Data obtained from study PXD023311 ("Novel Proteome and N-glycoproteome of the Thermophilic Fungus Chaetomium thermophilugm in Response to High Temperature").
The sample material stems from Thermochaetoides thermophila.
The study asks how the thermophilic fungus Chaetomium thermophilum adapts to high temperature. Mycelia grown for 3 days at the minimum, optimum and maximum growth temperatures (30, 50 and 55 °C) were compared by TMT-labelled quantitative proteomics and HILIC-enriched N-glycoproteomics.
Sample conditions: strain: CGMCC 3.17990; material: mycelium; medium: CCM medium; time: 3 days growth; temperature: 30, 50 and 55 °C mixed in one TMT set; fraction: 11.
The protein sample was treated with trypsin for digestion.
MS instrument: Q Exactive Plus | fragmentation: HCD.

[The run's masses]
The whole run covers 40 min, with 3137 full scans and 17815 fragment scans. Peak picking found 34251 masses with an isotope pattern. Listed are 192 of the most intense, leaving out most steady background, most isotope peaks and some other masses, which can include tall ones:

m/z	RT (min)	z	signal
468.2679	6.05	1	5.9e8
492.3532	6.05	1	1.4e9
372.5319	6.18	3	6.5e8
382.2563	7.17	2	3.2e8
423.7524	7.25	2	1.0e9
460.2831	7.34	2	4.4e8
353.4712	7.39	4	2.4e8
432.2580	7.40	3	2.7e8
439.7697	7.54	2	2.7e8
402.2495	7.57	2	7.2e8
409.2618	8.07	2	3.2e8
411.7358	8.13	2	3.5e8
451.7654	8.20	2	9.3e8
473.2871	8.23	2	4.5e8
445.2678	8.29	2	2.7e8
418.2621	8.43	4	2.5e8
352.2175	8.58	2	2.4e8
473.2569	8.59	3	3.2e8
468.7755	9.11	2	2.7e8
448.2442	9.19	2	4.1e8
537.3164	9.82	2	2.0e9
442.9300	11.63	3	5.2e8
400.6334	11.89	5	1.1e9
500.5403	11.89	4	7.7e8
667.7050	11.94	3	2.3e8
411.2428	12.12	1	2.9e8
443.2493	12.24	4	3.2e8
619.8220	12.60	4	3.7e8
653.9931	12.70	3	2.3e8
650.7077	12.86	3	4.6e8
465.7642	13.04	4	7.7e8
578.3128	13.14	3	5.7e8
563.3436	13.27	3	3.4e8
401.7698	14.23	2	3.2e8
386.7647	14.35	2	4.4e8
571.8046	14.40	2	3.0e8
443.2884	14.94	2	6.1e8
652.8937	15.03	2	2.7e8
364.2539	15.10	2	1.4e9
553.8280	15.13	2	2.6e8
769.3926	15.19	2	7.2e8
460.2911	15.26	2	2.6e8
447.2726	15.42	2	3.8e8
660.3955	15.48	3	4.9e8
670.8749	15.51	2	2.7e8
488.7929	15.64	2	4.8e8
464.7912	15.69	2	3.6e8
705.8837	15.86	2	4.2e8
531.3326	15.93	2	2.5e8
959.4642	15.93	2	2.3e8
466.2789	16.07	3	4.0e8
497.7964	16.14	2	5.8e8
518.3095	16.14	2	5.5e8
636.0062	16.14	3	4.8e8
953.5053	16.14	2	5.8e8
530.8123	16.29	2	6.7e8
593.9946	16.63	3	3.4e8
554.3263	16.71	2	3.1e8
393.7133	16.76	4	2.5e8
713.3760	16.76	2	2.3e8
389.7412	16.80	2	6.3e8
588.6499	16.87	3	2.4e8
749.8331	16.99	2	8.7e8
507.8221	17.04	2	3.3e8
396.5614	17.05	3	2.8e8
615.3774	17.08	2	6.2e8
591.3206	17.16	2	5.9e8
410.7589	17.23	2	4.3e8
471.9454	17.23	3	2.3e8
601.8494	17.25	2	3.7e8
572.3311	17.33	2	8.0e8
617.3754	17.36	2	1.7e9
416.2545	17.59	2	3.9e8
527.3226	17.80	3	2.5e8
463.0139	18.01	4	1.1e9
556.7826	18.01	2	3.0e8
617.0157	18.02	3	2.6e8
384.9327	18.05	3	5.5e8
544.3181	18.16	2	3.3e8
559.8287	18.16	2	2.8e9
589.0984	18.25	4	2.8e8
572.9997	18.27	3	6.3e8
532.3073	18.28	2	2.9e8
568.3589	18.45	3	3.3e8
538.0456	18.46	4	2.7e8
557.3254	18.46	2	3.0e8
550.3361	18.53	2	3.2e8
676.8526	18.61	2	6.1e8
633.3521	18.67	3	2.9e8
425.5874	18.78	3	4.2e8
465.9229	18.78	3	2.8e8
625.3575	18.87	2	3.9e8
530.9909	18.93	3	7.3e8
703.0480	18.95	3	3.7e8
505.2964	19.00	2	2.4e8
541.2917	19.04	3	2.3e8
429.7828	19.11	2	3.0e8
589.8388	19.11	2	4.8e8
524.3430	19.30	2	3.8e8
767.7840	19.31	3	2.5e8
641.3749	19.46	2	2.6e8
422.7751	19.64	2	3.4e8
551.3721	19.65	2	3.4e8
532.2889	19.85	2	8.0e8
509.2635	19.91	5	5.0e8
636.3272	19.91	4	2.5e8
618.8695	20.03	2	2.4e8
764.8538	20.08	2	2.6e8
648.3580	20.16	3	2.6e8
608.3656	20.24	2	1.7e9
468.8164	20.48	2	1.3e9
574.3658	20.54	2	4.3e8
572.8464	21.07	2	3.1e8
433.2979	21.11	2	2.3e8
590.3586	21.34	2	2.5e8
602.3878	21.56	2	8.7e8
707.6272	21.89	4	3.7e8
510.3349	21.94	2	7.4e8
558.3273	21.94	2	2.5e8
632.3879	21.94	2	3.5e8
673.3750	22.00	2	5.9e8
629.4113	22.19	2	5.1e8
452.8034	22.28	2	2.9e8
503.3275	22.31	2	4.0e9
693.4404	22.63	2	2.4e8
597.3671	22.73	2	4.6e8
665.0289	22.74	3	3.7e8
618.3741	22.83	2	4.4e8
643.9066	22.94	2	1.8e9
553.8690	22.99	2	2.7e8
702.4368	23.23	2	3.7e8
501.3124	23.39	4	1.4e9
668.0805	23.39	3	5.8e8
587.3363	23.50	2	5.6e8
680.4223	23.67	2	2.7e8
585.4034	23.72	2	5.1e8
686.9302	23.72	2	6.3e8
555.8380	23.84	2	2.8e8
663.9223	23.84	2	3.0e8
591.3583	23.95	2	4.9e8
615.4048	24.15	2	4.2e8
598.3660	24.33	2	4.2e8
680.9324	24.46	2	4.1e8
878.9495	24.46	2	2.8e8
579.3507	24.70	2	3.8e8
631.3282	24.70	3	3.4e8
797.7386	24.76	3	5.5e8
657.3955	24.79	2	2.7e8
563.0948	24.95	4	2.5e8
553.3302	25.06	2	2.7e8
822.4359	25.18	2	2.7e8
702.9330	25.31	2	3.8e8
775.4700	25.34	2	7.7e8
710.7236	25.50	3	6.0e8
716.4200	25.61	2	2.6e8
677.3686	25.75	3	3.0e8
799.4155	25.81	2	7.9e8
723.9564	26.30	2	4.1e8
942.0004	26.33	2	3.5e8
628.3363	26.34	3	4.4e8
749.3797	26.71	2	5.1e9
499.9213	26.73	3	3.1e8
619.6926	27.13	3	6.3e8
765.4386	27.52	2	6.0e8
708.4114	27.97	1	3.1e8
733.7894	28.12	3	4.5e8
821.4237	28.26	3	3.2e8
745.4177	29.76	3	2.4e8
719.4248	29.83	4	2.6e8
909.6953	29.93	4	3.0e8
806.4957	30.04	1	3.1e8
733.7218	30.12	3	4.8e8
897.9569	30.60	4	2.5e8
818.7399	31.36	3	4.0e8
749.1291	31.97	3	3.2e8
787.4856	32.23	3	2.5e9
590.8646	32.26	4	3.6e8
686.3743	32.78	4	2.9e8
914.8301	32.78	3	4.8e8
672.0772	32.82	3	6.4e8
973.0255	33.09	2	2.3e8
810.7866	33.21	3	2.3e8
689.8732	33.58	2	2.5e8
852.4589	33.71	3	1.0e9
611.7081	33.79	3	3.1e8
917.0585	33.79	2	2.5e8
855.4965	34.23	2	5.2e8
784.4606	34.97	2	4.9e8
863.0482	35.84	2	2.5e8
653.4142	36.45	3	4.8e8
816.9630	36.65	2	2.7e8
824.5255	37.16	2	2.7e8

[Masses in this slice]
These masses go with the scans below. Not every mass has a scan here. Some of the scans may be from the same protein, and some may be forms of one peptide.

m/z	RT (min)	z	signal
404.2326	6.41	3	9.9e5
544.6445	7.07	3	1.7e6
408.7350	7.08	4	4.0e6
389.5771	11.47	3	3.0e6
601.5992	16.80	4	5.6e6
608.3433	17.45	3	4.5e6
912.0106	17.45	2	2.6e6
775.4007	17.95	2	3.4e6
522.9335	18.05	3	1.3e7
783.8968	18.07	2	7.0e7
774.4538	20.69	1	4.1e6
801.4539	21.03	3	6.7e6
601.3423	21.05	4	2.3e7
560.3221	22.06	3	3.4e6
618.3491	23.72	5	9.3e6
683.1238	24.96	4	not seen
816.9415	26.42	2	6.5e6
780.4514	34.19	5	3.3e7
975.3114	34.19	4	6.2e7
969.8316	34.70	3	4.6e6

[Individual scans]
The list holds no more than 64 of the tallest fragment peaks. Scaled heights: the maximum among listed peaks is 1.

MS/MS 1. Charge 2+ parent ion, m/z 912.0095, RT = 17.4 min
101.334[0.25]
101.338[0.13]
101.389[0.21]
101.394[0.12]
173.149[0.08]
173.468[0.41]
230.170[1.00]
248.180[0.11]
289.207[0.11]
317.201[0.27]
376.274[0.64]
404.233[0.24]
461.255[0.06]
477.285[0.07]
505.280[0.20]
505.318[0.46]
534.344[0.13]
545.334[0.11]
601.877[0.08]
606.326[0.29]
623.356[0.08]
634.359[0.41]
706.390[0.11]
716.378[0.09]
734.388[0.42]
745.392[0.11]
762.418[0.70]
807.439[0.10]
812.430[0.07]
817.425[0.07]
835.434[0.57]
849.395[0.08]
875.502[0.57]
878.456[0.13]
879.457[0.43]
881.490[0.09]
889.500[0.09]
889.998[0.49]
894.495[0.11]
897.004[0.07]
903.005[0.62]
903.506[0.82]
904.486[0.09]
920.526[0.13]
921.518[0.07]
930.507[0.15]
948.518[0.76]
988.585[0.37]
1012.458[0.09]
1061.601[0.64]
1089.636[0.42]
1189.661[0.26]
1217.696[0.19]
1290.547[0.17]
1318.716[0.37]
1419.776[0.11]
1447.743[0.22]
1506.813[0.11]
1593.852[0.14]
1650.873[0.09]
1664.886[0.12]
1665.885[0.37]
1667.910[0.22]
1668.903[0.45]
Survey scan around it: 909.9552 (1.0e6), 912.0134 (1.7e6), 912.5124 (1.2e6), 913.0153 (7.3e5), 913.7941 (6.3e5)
Candidate: [TMT6plex]-SSTTQTLIQEEK[TMT6plex]
Conf.: very high, 99%
Protein: Sm protein B (CTHT_0072980, G0SHQ3, Chaetomium thermophilum)
Labelled peaks: 230.170: intact tag | 903.506: parent-H2O^2+ M+1 | 948.518: b7 | 762.418: y4 | 1061.601: b8 | 376.274: y1 | 903.005: parent-H2O^2+ | 835.434: b6 | 875.502: y5 | 505.318: y2 | 1089.636: y7 | 734.388: b5 | 634.359: y3 | 988.585: y6 | 606.326: b4 | 317.201: b1 | 1189.661: b9 | 404.233: b2 | 1447.743: b11 | 505.280: b3 | 1217.696: y8 | 930.507: b7-H2O | 920.526: a7 | 706.390: a5 | 1419.776: y10 | 289.207: a1 | 745.392: y4-NH3 | 1506.813: y11 | 807.439: a6 | 716.378: b5-H2O | 817.425: b6-H2O | 477.285: a3

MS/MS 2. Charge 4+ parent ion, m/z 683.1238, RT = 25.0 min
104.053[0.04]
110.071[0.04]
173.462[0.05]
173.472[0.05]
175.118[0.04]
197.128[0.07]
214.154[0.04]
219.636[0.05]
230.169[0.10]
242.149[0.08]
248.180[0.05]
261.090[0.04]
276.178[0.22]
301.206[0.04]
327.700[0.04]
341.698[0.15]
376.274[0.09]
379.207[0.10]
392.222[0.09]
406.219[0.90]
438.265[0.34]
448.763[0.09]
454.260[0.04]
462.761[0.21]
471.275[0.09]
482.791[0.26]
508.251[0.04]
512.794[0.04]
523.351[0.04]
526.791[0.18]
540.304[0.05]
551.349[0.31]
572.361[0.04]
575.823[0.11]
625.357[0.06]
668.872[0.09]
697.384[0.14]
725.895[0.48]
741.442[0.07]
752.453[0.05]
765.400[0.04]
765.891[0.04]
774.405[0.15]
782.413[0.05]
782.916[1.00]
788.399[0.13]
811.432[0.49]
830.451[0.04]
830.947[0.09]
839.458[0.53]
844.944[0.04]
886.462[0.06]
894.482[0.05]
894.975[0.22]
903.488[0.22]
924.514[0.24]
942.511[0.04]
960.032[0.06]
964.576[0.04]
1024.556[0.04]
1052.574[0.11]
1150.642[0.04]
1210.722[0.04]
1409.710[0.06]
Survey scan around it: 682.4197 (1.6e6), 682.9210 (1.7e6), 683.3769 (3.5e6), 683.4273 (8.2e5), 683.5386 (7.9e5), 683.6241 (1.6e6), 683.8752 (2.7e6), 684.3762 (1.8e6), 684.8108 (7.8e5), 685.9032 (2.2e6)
Candidate: [TMT6plex]-AHLMEIQINGGSVADK[TMT6plex]VEFGR
Conf.: very high, 99%
Protein: Large ribosomal subunit protein uL3 (CTHT_0004490, G0RXW1, Chaetomium thermophilum)
Labelled peaks: 782.916: y13^2+ | 406.219: b5^2+ | 839.458: y14^2+ | 811.432: b5 | 725.895: y12^2+ | 438.265: b2 | 551.349: b3 | 482.791: y6^2+ | 924.514: b6 | 903.488: y15^2+ | 276.178: b3^2+ | 894.975: y15-NH3^2+ | 462.761: b6^2+ | 526.791: b7^2+ | 341.698: b4^2+ | 774.405: y13-NH3^2+ | 1052.574: b7 | 575.823: y8^2+ | 230.169: intact tag | 379.207: y3 | 830.947: y14-NH3^2+ | 242.149: int. IQ | 625.357: y9^2+ | 960.032: y16^2+ | 219.636: b2^2+ | 540.304: y7^2+ | 894.482: y15-H2O^2+ | 964.576: y6 | 110.071: Imm-H | 261.090: int. ME | 175.118: y1 | 104.053: Imm-M | 214.154: int. IQ-CO | 1024.556: y17^2+ | 830.451: y14-H2O^2+ | 301.206: b1 | 508.251: y4 | 572.361: int. DK[TMT6plex]V | 1150.642: y8 | 523.351: a3

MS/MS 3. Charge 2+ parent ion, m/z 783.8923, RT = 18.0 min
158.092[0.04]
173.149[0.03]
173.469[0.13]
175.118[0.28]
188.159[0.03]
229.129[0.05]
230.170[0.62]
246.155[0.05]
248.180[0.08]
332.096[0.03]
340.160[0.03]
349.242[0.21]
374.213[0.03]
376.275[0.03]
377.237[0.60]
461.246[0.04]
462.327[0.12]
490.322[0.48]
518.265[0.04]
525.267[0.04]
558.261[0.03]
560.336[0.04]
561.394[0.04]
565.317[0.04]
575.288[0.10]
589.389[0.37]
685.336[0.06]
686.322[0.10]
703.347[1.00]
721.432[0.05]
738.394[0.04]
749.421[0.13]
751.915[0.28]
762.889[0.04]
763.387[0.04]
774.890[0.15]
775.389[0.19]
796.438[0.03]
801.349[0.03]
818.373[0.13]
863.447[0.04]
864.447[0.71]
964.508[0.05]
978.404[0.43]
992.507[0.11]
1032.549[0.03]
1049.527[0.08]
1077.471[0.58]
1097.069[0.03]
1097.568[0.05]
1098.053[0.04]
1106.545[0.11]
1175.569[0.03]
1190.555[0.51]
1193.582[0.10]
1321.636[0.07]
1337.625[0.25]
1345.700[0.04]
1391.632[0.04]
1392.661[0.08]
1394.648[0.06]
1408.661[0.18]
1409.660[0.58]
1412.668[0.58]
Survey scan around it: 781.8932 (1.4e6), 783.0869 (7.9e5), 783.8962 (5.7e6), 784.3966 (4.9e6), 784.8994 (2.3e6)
Candidate: [TMT6plex]-FIVC[Carbamidomethyl]DQGGSQAR
Conf.: high, 90%
Protein: Protein transport protein SEC23 (CTHT_0066370, G0SGH7, Chaetomium thermophilum)
Labelled peaks: 703.347: y7 | 864.447: b5 | 230.170: intact tag | 377.237: b1 | 1077.471: y10 | 1190.555: y11 | 490.322: b2 | 978.404: y9 | 589.389: b3 | 175.118: y1 | 349.242: a1 | 775.389: parent-NH3^2+ | 774.890: parent-H2O^2+ | 749.421: b4 | 818.373: y8 | 462.327: a2 | 992.507: b6 | 1106.545: b8 | 686.322: y7-NH3 | 575.288: y6 | 1193.582: b9 | 1049.527: b7 | 1321.636: b10 | 685.336: y7-H2O | 964.508: a6 | 229.129: y2-NH3 | 246.155: y2 | 158.092: y1-NH3 | 561.394: a3 | 518.265: y5 | 461.246: y4 | 1175.569: b9-H2O | 374.213: y3 | 801.349: y8-NH3 | 558.261: y6-NH3

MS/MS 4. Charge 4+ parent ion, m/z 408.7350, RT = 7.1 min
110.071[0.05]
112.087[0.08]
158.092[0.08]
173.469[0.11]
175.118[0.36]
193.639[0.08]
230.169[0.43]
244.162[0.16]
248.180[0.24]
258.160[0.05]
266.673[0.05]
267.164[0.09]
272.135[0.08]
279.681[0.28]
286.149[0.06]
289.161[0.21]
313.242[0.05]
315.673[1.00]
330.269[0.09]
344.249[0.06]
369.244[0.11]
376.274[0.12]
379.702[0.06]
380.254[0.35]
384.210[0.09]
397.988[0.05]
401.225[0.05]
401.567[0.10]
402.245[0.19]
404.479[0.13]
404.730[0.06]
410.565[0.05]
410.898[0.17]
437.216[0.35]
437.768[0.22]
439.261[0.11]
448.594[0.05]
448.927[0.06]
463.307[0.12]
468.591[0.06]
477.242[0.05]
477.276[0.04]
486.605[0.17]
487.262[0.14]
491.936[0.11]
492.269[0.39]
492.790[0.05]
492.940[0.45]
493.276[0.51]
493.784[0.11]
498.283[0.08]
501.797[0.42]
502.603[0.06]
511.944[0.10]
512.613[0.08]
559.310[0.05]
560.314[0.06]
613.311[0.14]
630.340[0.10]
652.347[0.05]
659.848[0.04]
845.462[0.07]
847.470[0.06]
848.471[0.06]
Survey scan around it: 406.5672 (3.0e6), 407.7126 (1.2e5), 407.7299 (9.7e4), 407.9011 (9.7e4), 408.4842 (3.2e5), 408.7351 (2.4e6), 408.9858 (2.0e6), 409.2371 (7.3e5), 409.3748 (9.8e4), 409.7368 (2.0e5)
Candidate: [TMT6plex]-REDQDK[TMT6plex]INR
Conf.: very high, 99%
Protein: Prefoldin subunit 4 (CTHT_0006460, G0RYF0, Chaetomium thermophilum)
Labelled peaks: 315.673: b3^2+ | 230.169: intact tag | 501.797: y6^2+ | 175.118: y1 | 380.254: y4^2+ | 437.216: b5^2+ | 437.768: y5^2+ | 289.161: y2 | 402.245: y3 | 486.605: b8^3+ | 410.898: b6^3+ | 613.311: b3-NH3 | 404.479: parent-NH3^4+ | 630.340: b3 | 193.639: b1^2+ | 112.087: Imm-R-NH3 | 272.135: y2-NH3 | 158.092: y1-NH3 | 498.283: b2-NH3 | 404.730: parent-NH3^4+ M+1 | 448.927: b7^3+ M+1 | 379.702: b4^2+ | 448.594: b7^3+ | 492.790: y6-H2O^2+ | 258.160: b2^2+ | 559.310: y7^2+

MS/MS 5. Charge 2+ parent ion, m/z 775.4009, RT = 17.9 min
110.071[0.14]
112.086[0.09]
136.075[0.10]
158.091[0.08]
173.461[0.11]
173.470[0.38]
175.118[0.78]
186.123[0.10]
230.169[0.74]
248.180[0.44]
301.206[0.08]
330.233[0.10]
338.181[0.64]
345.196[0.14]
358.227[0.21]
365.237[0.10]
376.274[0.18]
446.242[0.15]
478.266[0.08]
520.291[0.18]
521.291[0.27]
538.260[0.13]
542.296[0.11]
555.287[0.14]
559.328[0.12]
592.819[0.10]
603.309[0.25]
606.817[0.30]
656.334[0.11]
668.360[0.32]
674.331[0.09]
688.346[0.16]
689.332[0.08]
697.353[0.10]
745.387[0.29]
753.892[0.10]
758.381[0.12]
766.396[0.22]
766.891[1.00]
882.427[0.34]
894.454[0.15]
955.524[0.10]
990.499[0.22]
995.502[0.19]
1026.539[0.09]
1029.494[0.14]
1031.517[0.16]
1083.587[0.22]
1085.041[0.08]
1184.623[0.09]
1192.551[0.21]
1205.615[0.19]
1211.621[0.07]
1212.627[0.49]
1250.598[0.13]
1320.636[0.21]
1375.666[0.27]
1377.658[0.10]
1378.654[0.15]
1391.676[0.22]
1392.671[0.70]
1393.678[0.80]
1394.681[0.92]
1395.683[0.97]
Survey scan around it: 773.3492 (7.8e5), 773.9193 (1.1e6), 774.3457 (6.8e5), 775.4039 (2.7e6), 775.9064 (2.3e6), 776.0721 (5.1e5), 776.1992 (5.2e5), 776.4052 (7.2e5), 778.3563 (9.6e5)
Candidate: [TMT6plex]-QYFPETPPADR
Conf.: high, 90%
Protein: Putative complex I protein (CTHT_0052220, G0SDL6, Chaetomium thermophilum)
Labelled peaks: 175.118: y1 | 230.169: intact tag | 882.427: y8 | 668.360: b3 | 1375.666: b10 | 521.291: b2 | 358.227: b1 | 1192.551: y10 | 995.502: b6 | 894.454: b5 | 555.287: y5 | 1029.494: y9 | 538.260: y5-NH3 | 656.334: y6 | 136.075: Imm-Y | 330.233: a1 | 112.086: Imm-R-NH3 | 158.091: y1-NH3

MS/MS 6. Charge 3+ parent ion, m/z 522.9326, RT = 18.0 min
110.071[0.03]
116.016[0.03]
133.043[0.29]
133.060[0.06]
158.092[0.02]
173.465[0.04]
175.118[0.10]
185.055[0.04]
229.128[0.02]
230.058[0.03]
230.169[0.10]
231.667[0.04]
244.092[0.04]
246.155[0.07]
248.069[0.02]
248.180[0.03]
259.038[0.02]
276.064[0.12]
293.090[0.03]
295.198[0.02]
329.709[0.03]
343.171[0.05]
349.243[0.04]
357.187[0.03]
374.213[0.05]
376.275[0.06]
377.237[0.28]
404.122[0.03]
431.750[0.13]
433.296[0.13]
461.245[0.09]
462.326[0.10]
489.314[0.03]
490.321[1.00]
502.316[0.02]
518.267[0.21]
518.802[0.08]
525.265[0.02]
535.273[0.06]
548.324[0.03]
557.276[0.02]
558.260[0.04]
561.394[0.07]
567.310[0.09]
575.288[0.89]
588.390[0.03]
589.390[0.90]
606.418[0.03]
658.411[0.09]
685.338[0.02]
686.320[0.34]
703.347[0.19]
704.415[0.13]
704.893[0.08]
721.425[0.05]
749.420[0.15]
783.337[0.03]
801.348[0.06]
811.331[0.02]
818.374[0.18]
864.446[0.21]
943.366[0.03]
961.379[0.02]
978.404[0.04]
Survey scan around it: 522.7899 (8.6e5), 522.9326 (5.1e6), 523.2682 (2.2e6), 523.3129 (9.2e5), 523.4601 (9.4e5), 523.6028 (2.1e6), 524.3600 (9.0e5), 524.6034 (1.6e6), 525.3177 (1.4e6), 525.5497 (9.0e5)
Same neutral mass as scan 3, in a different charge state and at about the same time. Shared peaks include that scan's y2, y3, y4, y5, y6, y7, y8 and y9.
Candidate: [TMT6plex]-FIVC[Carbamidomethyl]DQGGSQAR
Conf.: very high, 99%
Protein: Protein transport protein SEC23 (CTHT_0066370, G0SGH7, Chaetomium thermophilum)
Labelled peaks: 490.321: b2 | 589.390: b3 | 575.288: y6 | 686.320: y7-NH3 | 133.043: Imm-C(cam) | 377.237: b1 | 518.267: y5 | 864.446: b5 | 703.347: y7 | 818.374: y8 | 749.420: b4 | 276.064: int. C[Carbamidomethyl]D | 230.169: intact tag | 175.118: y1 | 462.326: a2 | 461.245: y4 | 561.394: a3 | 246.155: y2 | 801.348: y8-NH3 | 343.171: y7-H2O^2+ | 721.425: a4 | 374.213: y3 | 978.404: y9 | 349.243: a1 | 558.260: y6-NH3 | 244.092: int. DQ | 404.122: int. C[Carbamidomethyl]DQ | 357.187: y3-NH3 | 557.276: y6-H2O | 158.092: y1-NH3 | 685.338: y7-H2O | 229.128: y2-NH3 | 248.069: int. C[Carbamidomethyl]D-CO | 961.379: y9-NH3

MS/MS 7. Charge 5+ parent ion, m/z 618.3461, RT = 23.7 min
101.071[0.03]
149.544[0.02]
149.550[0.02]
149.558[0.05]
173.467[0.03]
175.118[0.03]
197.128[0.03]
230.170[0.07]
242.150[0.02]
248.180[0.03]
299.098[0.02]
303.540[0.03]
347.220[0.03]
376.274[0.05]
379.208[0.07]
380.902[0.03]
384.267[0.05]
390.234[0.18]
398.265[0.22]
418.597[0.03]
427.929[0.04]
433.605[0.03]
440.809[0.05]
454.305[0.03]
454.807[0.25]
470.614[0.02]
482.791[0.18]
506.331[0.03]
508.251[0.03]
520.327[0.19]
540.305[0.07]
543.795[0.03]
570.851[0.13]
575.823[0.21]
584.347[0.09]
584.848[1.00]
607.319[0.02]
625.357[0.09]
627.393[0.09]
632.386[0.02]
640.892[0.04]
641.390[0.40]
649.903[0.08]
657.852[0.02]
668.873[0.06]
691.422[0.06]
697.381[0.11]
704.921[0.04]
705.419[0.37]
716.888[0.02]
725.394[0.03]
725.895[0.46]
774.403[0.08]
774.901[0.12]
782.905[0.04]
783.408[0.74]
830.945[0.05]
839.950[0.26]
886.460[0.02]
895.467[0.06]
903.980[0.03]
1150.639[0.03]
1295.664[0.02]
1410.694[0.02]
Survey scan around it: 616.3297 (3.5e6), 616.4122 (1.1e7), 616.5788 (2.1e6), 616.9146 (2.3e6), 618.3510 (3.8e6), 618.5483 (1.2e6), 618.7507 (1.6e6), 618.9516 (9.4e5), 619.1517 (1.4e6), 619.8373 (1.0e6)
Relative to scan 2, the neutral mass is about 358.23 Da heavier. Shared peaks include that scan's y3, y4, y6^2+, y7^2+, y8, y8^2+, y9^2+ and y12^2+.
Candidate: [TMT6plex]-K[TMT6plex]AHLMEIQIN[Deamidated]GGSVADK[TMT6plex]VEFGR
Conf.: very high, 98%
Protein: Large ribosomal subunit protein uL3 (CTHT_0004490, G0RXW1, Chaetomium thermophilum)
Labelled peaks: 584.848: b6^2+ | 783.408: y13^2+ | 725.895: y12^2+ | 641.390: b7^2+ | 705.419: b8^2+ | 839.950: y14^2+ | 454.807: b4^2+ | 398.265: b3^2+ | 575.823: y8^2+ | 520.327: b5^2+ | 390.234: b6^3+ | 482.791: y6^2+ | 774.901: y13-NH3^2+ | 697.381: y11^2+ | 625.357: y9^2+ | 774.403: y13-H2O^2+ | 230.170: intact tag | 379.208: y3 | 540.305: y7^2+ | 895.467: y15-NH3^2+ | 668.873: y10^2+ | 830.945: y14-H2O^2+ | 427.929: b7^3+ | 508.251: y4 | 303.540: b4^3+ | 175.118: y1 | 101.071: Imm-Q | 1150.639: y8 | 903.980: y15^2+ | 347.220: b5^3+ | 607.319: y5 | 716.888: y12-H2O^2+ | 242.150: int. IQ | 470.614: b8^3+ | 632.386: b7-H2O^2+

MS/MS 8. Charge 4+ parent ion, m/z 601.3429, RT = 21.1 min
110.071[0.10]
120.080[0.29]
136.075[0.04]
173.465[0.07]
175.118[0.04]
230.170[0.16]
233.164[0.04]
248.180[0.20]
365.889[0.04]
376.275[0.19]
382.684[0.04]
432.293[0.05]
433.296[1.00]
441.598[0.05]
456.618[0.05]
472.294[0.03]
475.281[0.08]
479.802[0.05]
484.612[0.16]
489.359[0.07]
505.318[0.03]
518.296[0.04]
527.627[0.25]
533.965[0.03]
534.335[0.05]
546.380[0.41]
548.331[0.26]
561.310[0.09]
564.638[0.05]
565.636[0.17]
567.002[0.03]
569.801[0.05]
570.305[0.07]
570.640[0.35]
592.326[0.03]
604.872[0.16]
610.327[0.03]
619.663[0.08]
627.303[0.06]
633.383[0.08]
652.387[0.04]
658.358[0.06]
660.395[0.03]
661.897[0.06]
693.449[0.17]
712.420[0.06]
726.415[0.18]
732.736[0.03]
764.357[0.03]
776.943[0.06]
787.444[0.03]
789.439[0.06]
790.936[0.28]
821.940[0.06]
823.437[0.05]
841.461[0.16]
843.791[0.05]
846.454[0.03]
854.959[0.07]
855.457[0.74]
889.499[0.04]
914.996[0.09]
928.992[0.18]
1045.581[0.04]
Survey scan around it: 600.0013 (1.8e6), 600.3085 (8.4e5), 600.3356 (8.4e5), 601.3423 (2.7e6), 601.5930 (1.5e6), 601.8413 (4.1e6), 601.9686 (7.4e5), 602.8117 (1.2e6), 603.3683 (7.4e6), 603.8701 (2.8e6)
Candidate: [TMT6plex]-ELK[TMT6plex]EHLGGEEEFLGK[TMT6plex]
Conf.: very high, 99%
Protein: Putative nucleotide exchange factor (CTHT_0062080, G0SE16, Chaetomium thermophilum)
Labelled peaks: 433.296: y2 | 855.457: b11^2+ | 546.380: y3 | 570.640: b11^3+ | 120.080: Imm-F | 790.936: b10^2+ | 548.331: b5^2+ | 527.627: b10^3+ | 376.275: y1 | 928.992: b12^2+ | 726.415: b9^2+ | 693.449: y4 | 604.872: b6^2+ | 230.170: intact tag | 484.612: b9^3+ | 110.071: Imm-H | 619.663: b12^3+ | 633.383: b7^2+ | 661.897: b8^2+ | 479.802: b4^2+ | 441.598: b8^3+ | 365.889: b5^3+ | 846.454: b11-H2O^2+ | 472.294: b2

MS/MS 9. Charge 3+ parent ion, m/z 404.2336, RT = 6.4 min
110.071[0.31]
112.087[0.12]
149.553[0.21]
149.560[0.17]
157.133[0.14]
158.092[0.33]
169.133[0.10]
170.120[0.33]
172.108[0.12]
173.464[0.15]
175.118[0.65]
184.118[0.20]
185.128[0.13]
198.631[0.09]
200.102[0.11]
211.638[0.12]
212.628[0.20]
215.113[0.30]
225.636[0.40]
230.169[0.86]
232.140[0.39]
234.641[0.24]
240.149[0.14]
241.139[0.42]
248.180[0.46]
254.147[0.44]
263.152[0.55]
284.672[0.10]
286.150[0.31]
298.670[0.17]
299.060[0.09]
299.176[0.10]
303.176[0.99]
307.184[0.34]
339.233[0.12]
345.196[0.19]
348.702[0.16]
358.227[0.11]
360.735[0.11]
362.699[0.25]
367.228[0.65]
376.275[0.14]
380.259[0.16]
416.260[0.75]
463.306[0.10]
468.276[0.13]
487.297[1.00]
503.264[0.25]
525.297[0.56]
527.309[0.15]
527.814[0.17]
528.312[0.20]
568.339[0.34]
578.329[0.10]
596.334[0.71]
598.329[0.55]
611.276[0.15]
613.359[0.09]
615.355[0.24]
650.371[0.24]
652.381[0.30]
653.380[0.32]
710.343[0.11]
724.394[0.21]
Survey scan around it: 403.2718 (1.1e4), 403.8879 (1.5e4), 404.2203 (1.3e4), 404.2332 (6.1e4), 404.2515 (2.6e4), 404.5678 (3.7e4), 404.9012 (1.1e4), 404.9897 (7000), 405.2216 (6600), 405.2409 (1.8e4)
Candidate: [TMT6plex]-HTGAQAIAGR
Conf.: very high, 99%
Protein: Small ribosomal subunit protein uS2 (RPS0, G0RYF9, Chaetomium thermophilum)
Labelled peaks: 487.297: y5 | 303.176: y3 | 230.169: intact tag | 416.260: y4 | 596.334: b4 | 367.228: b1 | 175.118: y1 | 525.297: b3 | 598.329: y6-NH3 | 263.152: b3^2+ | 254.147: b3-H2O^2+ | 225.636: b2-H2O^2+ | 232.140: y2 | 568.339: a4 | 158.092: y1-NH3 | 286.150: y3-NH3 | 110.071: Imm-H | 215.113: y2-NH3 | 362.699: b5^2+ | 234.641: b2^2+ | 615.355: y6 | 724.394: b5 | 184.118: b1^2+ | 298.670: b4^2+ | 157.133: int. AI-CO | 185.128: int. AI | 468.276: b2 | 172.108: int. AQ-CO | 112.087: Imm-R-NH3 | 339.233: a1 | 200.102: int. AQ | 578.329: b4-H2O

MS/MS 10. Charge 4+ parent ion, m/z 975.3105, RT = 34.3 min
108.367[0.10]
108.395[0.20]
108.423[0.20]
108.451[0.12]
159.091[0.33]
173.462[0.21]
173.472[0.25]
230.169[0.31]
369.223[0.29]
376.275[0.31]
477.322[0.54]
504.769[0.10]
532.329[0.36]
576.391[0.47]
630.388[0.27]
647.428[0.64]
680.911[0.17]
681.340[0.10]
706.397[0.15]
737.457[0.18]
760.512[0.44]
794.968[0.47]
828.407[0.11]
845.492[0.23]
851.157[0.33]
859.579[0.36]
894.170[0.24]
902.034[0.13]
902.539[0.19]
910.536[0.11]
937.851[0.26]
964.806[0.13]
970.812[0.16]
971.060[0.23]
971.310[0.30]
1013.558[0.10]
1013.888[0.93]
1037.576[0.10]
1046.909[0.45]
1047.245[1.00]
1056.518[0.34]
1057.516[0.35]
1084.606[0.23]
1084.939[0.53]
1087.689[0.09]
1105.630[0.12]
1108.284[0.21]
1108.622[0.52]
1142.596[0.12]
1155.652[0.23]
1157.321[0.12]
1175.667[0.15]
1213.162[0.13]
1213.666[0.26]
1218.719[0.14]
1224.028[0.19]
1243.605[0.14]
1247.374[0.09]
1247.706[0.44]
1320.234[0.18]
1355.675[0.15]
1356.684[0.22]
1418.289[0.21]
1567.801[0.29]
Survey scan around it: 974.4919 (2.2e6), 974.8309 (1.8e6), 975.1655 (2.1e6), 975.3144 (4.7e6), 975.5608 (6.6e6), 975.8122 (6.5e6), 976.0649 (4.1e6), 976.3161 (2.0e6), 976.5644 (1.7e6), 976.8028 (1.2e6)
Candidate: [TMT6plex]-SLFEK[TMT6plex]PVTIDTIFEK[TMT6plex]DEMIDVIAVTK[TMT6plex]
Conf.: very high, 99%
Protein: Large ribosomal subunit protein uL3 (CTHT_0004490, G0RXW1, Chaetomium thermophilum)
Labelled peaks: 1047.245: b21^3+ M+1 | 1013.888: b20^3+ | 647.428: y4 | 477.322: y2 | 1084.939: b22^3+ M+1 | 1108.622: b23^3+ M+1 | 576.391: y3 | 794.968: b10^2+ | 1046.909: b21^3+ | 760.512: y5 | 859.579: y6 | 532.329: b5^2+ | 851.157: b16^3+ | 230.169: intact tag | 376.275: y1 | 971.310: parent-NH3^4+ M+1 | 630.388: b7^2+ | 1213.666: y17^2+ M+1 | 937.851: b18^3+ | 894.170: b17^3+ | 971.060: parent-NH3^4+ | 1084.606: b22^3+ | 845.492: b11^2+ | 1155.652: y16^2+ | 1108.284: b23^3+ | 1418.289: y21^2+ | 902.539: b12^2+ M+1 | 737.457: b9^2+ | 1320.234: y19^2+ | 680.911: b8^2+ | 970.812: parent-H2O^4+ | 706.397: b4 | 1218.719: y9 | 902.034: b12^2+ | 1213.162: y17^2+ | 910.536: y12^2+ | 1087.689: y8

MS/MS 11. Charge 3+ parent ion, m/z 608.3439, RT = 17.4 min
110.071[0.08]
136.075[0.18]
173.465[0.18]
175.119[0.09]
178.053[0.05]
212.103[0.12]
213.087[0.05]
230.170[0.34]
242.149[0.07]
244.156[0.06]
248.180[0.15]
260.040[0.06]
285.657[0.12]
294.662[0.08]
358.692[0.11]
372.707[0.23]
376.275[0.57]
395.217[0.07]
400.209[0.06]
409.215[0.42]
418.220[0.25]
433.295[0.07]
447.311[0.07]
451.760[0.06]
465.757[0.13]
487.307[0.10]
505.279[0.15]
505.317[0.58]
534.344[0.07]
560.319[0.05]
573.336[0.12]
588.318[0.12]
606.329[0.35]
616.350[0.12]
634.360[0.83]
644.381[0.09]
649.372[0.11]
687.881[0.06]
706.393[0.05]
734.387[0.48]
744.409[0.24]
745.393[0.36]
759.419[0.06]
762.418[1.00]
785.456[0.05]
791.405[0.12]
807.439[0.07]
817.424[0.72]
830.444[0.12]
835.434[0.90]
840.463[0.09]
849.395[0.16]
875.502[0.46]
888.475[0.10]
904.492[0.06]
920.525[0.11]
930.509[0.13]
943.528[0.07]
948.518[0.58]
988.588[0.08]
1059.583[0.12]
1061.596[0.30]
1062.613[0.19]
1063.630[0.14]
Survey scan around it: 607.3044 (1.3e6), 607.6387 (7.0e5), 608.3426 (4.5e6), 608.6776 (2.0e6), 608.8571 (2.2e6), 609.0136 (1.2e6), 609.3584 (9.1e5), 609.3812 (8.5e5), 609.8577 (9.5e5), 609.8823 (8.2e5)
The same neutral mass as scan 1, in a different charge state and at about the same time. The peaks in common include scan 1's b7, b8, y1, y2, y3, y4, y5 and y6.
Candidate: [TMT6plex]-SSTTQTLIQEEK[TMT6plex]
Conf.: very high, 99%
Protein: Sm protein B (CTHT_0072980, G0SHQ3, Chaetomium thermophilum)
Labelled peaks: 762.418: y4 | 835.434: b6 | 634.360: y3 | 817.424: b6-H2O | 505.317: y2 | 948.518: b7 | 376.275: y1 | 734.387: b5 | 875.502: y5 | 745.393: y4-NH3 | 606.329: b4 | 230.170: intact tag | 1061.596: b8 | 744.409: y4-H2O | 372.707: y4-H2O^2+ | 505.279: b3 | 930.509: b7-H2O | 588.318: b4-H2O | 616.350: y3-H2O | 920.525: a7 | 487.307: y2-H2O | 988.588: y6 | 807.439: a6 | 242.149: int. IQ | 244.156: y2-H2O^2+ | 706.393: a5

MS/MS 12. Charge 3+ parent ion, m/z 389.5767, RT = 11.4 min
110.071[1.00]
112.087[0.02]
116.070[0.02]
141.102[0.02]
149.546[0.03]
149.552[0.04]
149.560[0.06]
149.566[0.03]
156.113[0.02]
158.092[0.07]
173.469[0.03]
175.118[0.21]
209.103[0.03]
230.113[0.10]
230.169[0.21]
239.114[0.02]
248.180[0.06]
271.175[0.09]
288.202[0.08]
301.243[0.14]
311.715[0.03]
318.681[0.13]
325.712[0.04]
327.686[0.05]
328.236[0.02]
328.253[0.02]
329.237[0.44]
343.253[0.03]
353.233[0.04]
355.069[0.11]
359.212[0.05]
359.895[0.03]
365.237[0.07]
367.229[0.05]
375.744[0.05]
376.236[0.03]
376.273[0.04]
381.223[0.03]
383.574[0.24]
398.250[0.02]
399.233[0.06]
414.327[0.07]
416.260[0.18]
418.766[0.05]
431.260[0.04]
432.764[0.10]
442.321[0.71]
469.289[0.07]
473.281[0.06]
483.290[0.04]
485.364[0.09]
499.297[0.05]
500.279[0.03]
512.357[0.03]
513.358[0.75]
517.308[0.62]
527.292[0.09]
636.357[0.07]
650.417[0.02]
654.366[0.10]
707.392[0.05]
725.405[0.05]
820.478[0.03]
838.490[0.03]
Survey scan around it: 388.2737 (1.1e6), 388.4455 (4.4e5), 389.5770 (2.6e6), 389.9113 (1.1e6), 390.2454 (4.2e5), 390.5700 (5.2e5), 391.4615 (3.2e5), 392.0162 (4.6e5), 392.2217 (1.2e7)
Candidate: [TMT6plex]-VLAHTQIR
Conf.: very high, 99%
Protein: Large ribosomal subunit protein uL3 (CTHT_0004490, G0RXW1, Chaetomium thermophilum)
Labelled peaks: 110.071: Imm-H | 513.358: b3 | 442.321: b2 | 517.308: y4 | 329.237: b1 | 383.574: parent-H2O^3+ | 230.169: intact tag | 175.118: y1 | 416.260: y3 | 301.243: a1 | 318.681: y5-H2O^2+ | 230.113: int. TQ | 654.366: y5 | 485.364: a3 | 271.175: y2-NH3 | 288.202: y2 | 636.357: y5-H2O | 158.092: y1-NH3 | 414.327: a2 | 399.233: y3-NH3 | 327.686: y5^2+ | 367.229: b5-H2O^2+ | 499.297: y4-H2O | 725.405: y6 | 707.392: y6-H2O | 431.260: b6-H2O^2+ | 325.712: b4^2+ | 820.478: y7-H2O | 838.490: y7 | 376.236: b5^2+ | 500.279: y4-NH3 | 209.103: int. AH | 112.087: Imm-R-NH3 | 398.250: y3-H2O | 239.114: int. HT | 650.417: b4

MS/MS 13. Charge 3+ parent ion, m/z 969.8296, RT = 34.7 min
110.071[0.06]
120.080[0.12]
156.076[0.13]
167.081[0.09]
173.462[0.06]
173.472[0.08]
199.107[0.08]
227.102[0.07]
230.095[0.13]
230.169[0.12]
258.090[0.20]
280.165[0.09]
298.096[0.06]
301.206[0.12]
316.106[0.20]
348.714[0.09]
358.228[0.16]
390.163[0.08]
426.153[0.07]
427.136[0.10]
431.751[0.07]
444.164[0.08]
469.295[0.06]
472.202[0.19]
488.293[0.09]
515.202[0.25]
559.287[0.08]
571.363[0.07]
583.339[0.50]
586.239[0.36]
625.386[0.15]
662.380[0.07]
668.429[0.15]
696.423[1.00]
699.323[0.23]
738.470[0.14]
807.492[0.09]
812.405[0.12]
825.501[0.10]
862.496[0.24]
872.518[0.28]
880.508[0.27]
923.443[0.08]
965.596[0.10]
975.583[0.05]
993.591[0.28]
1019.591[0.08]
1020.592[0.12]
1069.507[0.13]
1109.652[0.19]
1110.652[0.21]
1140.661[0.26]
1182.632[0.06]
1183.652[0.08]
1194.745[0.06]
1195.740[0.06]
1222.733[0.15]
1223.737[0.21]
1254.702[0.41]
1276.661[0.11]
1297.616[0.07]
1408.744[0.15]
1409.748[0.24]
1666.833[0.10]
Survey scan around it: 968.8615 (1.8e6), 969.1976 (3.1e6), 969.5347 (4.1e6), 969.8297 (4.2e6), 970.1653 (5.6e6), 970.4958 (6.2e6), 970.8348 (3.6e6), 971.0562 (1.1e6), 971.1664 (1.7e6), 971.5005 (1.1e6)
Candidate: [TMT6plex]-APANLPSIFNPTSADIEQLLAAQC[Carbamidomethyl]H
Conf.: very high, 99%
Protein: Small ribosomal subunit protein uS2 (RPS0, G0RYF9, Chaetomium thermophilum)
Labelled peaks: 696.423: b5 | 583.339: b4 | 1254.702: b10 | 586.239: y5 | 993.591: b8 | 880.508: b7 | 1140.661: b9 | 515.202: y4 | 862.496: b7-H2O | 699.323: y6 | 316.106: y2 | 472.202: int. PTSAD | 668.429: a5 | 156.076: y1 | 1069.507: y9 | 301.206: b1 | 120.080: Imm-F | 230.169: intact tag | 812.405: y7 | 427.136: y3-NH3 | 965.596: a8 | 444.164: y3 | 923.443: y8-NH3 | 199.107: int. PT | 559.287: int. PSIFN | 1297.616: y11 | 426.153: y3-H2O | 469.295: b3 | 110.071: Imm-H | 298.096: y2-H2O | 975.583: b8-H2O

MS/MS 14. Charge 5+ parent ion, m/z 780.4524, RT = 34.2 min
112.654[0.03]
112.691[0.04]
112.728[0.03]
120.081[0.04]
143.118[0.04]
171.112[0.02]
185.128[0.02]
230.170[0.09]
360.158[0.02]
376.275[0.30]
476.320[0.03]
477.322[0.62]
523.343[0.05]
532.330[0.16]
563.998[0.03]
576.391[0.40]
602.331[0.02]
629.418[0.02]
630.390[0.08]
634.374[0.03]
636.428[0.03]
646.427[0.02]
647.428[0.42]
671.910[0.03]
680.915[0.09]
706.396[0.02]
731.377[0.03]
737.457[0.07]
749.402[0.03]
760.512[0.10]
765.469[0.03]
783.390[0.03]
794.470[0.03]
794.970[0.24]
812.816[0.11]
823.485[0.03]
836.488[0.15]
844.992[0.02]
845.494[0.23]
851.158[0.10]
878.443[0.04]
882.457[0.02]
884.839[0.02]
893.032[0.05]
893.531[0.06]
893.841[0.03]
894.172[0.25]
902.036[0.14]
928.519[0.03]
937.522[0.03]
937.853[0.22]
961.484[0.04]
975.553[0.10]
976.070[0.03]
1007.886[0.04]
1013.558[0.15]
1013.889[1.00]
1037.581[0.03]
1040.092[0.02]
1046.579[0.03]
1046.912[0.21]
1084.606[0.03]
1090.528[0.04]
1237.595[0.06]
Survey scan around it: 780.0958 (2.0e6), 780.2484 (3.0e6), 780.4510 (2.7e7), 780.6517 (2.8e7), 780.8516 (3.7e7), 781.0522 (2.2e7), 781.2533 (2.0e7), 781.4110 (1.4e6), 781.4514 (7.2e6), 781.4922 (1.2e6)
Same neutral mass as scan 10, at another charge and at about the same time. Recurring here: that scan's b20^3+, b21^3+, b22^3+, y1, y2, y3, y4 and y5.
Candidate: [TMT6plex]-SLFEK[TMT6plex]PVTIDTIFEK[TMT6plex]DEMIDVIAVTK[TMT6plex]
Conf.: very high, 99%
Protein: Large ribosomal subunit protein uL3 (CTHT_0004490, G0RXW1, Chaetomium thermophilum)
Labelled peaks: 1013.889: b20^3+ | 477.322: y2 | 647.428: y4 | 576.391: y3 | 376.275: y1 | 894.172: b17^3+ | 794.970: b10^2+ | 845.494: b11^2+ | 937.853: b18^3+ | 1046.912: b21^3+ | 532.330: b5^2+ | 836.488: b11-H2O^2+ | 902.036: b12^2+ | 812.816: b15^3+ | 760.512: y5 | 851.158: b16^3+ | 680.915: b8^2+ | 230.170: intact tag | 630.390: b7^2+ | 737.457: b9^2+ | 893.531: b12-NH3^2+ | 893.032: b12-H2O^2+ | 120.081: Imm-F | 143.118: int. AV-CO | 1084.606: b22^3+ | 671.910: b8-H2O^2+ | 749.402: int. FEK[TMT6plex]D | 731.377: int. EK[TMT6plex]DE | 634.374: int. FEK[TMT6plex] | 185.128: int. IA | 1040.092: b14^2+ | 360.158: int. MID | 602.331: int. EK[TMT6plex]D | 706.396: b4 | 629.418: y4-H2O | 171.112: int. AV

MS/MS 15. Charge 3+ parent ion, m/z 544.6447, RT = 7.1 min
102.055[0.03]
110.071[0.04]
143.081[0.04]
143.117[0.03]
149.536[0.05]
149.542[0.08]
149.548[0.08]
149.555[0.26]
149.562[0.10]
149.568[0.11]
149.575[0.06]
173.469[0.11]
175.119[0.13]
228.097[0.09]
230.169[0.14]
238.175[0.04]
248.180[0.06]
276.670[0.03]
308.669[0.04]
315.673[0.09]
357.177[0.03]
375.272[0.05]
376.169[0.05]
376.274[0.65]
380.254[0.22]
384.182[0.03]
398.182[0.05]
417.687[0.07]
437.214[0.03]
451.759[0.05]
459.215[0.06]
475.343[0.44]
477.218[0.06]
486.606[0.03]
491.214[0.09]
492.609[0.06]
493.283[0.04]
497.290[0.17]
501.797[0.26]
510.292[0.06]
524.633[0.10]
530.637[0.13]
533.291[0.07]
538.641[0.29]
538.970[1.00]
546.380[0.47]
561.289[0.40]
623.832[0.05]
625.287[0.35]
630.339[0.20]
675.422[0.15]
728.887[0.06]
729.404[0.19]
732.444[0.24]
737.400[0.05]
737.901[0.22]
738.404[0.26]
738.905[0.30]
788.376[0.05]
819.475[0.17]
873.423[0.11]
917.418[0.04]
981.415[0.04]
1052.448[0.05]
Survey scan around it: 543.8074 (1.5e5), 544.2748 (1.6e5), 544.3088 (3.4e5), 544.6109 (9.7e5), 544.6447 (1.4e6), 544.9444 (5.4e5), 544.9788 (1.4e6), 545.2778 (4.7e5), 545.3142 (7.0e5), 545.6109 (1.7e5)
The same neutral mass as scan 4, in a different charge state and at about the same time. The peaks in common include that scan's b3, b3^2+, b5^2+, y1, y4^2+ and y6^2+.
Candidate: [TMT6plex]-REDQDK[TMT6plex]INR
Conf.: moderate, 80%
Protein: Prefoldin subunit 4 (CTHT_0006460, G0RYF0, Chaetomium thermophilum), if the peptide is right
Labelled peaks: 538.970: parent-NH3^3+ | 538.641: parent-H2O^3+ | 501.797: y6^2+ | 380.254: y4^2+ | 630.339: b3 | 729.404: b8^2+ | 230.169: intact tag | 175.119: y1 | 873.423: b5 | 315.673: b3^2+ | 623.832: y8^2+ | 493.283: y6-NH3^2+ | 102.055: Imm-E | 437.214: b5^2+

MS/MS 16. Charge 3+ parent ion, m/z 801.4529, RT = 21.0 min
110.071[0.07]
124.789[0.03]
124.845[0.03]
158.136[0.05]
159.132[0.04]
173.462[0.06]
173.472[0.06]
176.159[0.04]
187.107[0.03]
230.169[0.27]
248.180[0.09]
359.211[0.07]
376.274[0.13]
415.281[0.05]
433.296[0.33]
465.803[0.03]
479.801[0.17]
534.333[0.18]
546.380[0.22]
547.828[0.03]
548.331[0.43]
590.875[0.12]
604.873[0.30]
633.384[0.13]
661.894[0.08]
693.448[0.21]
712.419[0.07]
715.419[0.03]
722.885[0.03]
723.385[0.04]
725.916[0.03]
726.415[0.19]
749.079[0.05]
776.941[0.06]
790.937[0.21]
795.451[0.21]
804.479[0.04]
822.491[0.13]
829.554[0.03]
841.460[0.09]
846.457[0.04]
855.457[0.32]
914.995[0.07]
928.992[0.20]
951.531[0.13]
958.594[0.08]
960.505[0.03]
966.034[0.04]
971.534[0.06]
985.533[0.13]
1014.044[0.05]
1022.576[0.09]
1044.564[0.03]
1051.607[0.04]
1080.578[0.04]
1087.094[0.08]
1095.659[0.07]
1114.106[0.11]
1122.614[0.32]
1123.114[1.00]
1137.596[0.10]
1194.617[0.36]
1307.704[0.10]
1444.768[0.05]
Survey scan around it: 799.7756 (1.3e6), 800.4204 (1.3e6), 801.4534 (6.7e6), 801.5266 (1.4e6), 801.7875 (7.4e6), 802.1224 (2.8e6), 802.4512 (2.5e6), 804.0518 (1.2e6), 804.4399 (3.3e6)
Same neutral mass as scan 8, at another charge and at about the same time. The peaks in common include that scan's b9^2+, b10^2+, b11^2+, b12^2+, y1, y2, y3 and y4.
Candidate: [TMT6plex]-ELK[TMT6plex]EHLGGEEEFLGK[TMT6plex]
Conf.: very high, 99%
Protein: Putative nucleotide exchange factor (CTHT_0062080, G0SE16, Chaetomium thermophilum)
Labelled peaks: 548.331: b5^2+ | 1194.617: y9 | 433.296: y2 | 855.457: b11^2+ | 604.873: b6^2+ | 230.169: intact tag | 546.380: y3 | 790.937: b10^2+ | 795.451: parent-H2O^3+ | 693.448: y4 | 928.992: b12^2+ | 726.415: b9^2+ | 479.801: b4^2+ | 822.491: y5 | 951.531: y6 | 376.274: y1 | 985.533: b13^2+ | 633.384: b7^2+ | 1137.596: y8 | 1307.704: y10 | 1022.576: y14^2+ | 661.894: b8^2+ | 958.594: b4 | 359.211: b1 | 110.071: Imm-H | 1095.659: b5 | 1014.044: b14^2+ | 1444.768: y11 | 415.281: b3^2+ | 1080.578: y7 | 804.479: y5-H2O | 966.034: y13^2+ | 723.385: y11^2+ M+1 | 846.457: b11-H2O^2+ | 722.885: y11^2+ | 829.554: b3

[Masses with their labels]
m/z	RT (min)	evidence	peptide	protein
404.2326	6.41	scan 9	[TMT6plex]-HTGAQAIAGR	RPS0
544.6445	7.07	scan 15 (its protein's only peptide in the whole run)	[TMT6plex]-REDQDK[TMT6plex]INR (uncertain)	Prefoldin subunit 4 (G0RYF0), if the peptide is right (rests on one peptide)
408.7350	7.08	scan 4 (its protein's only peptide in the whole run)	[TMT6plex]-REDQDK[TMT6plex]INR	Prefoldin subunit 4 (G0RYF0) (rests on one peptide)
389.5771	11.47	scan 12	[TMT6plex]-VLAHTQIR	Large ribosomal subunit protein uL3 (G0RXW1)
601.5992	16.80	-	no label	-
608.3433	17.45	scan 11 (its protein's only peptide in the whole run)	[TMT6plex]-SSTTQTLIQEEK[TMT6plex]	Sm protein B (G0SHQ3) (rests on one peptide)
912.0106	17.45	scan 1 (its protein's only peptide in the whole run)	[TMT6plex]-SSTTQTLIQEEK[TMT6plex]	Sm protein B (G0SHQ3) (rests on one peptide)
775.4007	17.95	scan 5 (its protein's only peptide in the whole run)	[TMT6plex]-QYFPETPPADR	Putative complex I protein (G0SDL6) (rests on one peptide)
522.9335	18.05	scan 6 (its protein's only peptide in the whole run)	[TMT6plex]-FIVC[Carbamidomethyl]DQGGSQAR	Protein transport protein SEC23 (G0SGH7) (rests on one peptide)
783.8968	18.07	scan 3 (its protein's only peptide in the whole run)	[TMT6plex]-FIVC[Carbamidomethyl]DQGGSQAR	Protein transport protein SEC23 (G0SGH7) (rests on one peptide)
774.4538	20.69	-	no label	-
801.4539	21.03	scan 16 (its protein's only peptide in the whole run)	[TMT6plex]-ELK[TMT6plex]EHLGGEEEFLGK[TMT6plex]	Putative nucleotide exchange factor (G0SE16) (rests on one peptide)
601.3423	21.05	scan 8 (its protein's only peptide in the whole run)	[TMT6plex]-ELK[TMT6plex]EHLGGEEEFLGK[TMT6plex]	Putative nucleotide exchange factor (G0SE16) (rests on one peptide)
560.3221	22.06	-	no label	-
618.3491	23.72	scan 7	[TMT6plex]-K[TMT6plex]AHLMEIQIN[Deamidated]GGSVADK[TMT6plex]VEFGR	Large ribosomal subunit protein uL3 (G0RXW1)
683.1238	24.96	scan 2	[TMT6plex]-AHLMEIQINGGSVADK[TMT6plex]VEFGR	Large ribosomal subunit protein uL3 (G0RXW1)
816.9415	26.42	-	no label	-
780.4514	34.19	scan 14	[TMT6plex]-SLFEK[TMT6plex]PVTIDTIFEK[TMT6plex]DEMIDVIAVTK[TMT6plex]	Large ribosomal subunit protein uL3 (G0RXW1)
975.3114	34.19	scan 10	[TMT6plex]-SLFEK[TMT6plex]PVTIDTIFEK[TMT6plex]DEMIDVIAVTK[TMT6plex]	Large ribosomal subunit protein uL3 (G0RXW1)
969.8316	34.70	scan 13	[TMT6plex]-APANLPSIFNPTSADIEQLLAAQC[Carbamidomethyl]H	RPS0

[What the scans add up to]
- Scans 2, 7, 10, 12 and 14: 4 peptides of Large ribosomal subunit protein uL3 (CTHT_0004490, G0RXW1, Chaetomium thermophilum). These scans cover residues 161-168 and 176-223 of its 392 residues.
- Scans 9 and 13: 2 peptides of Small ribosomal subunit protein uS2 (RPS0, G0RYF9, Chaetomium thermophilum). These scans cover residues 2-26 and 95-104 of its 285 residues.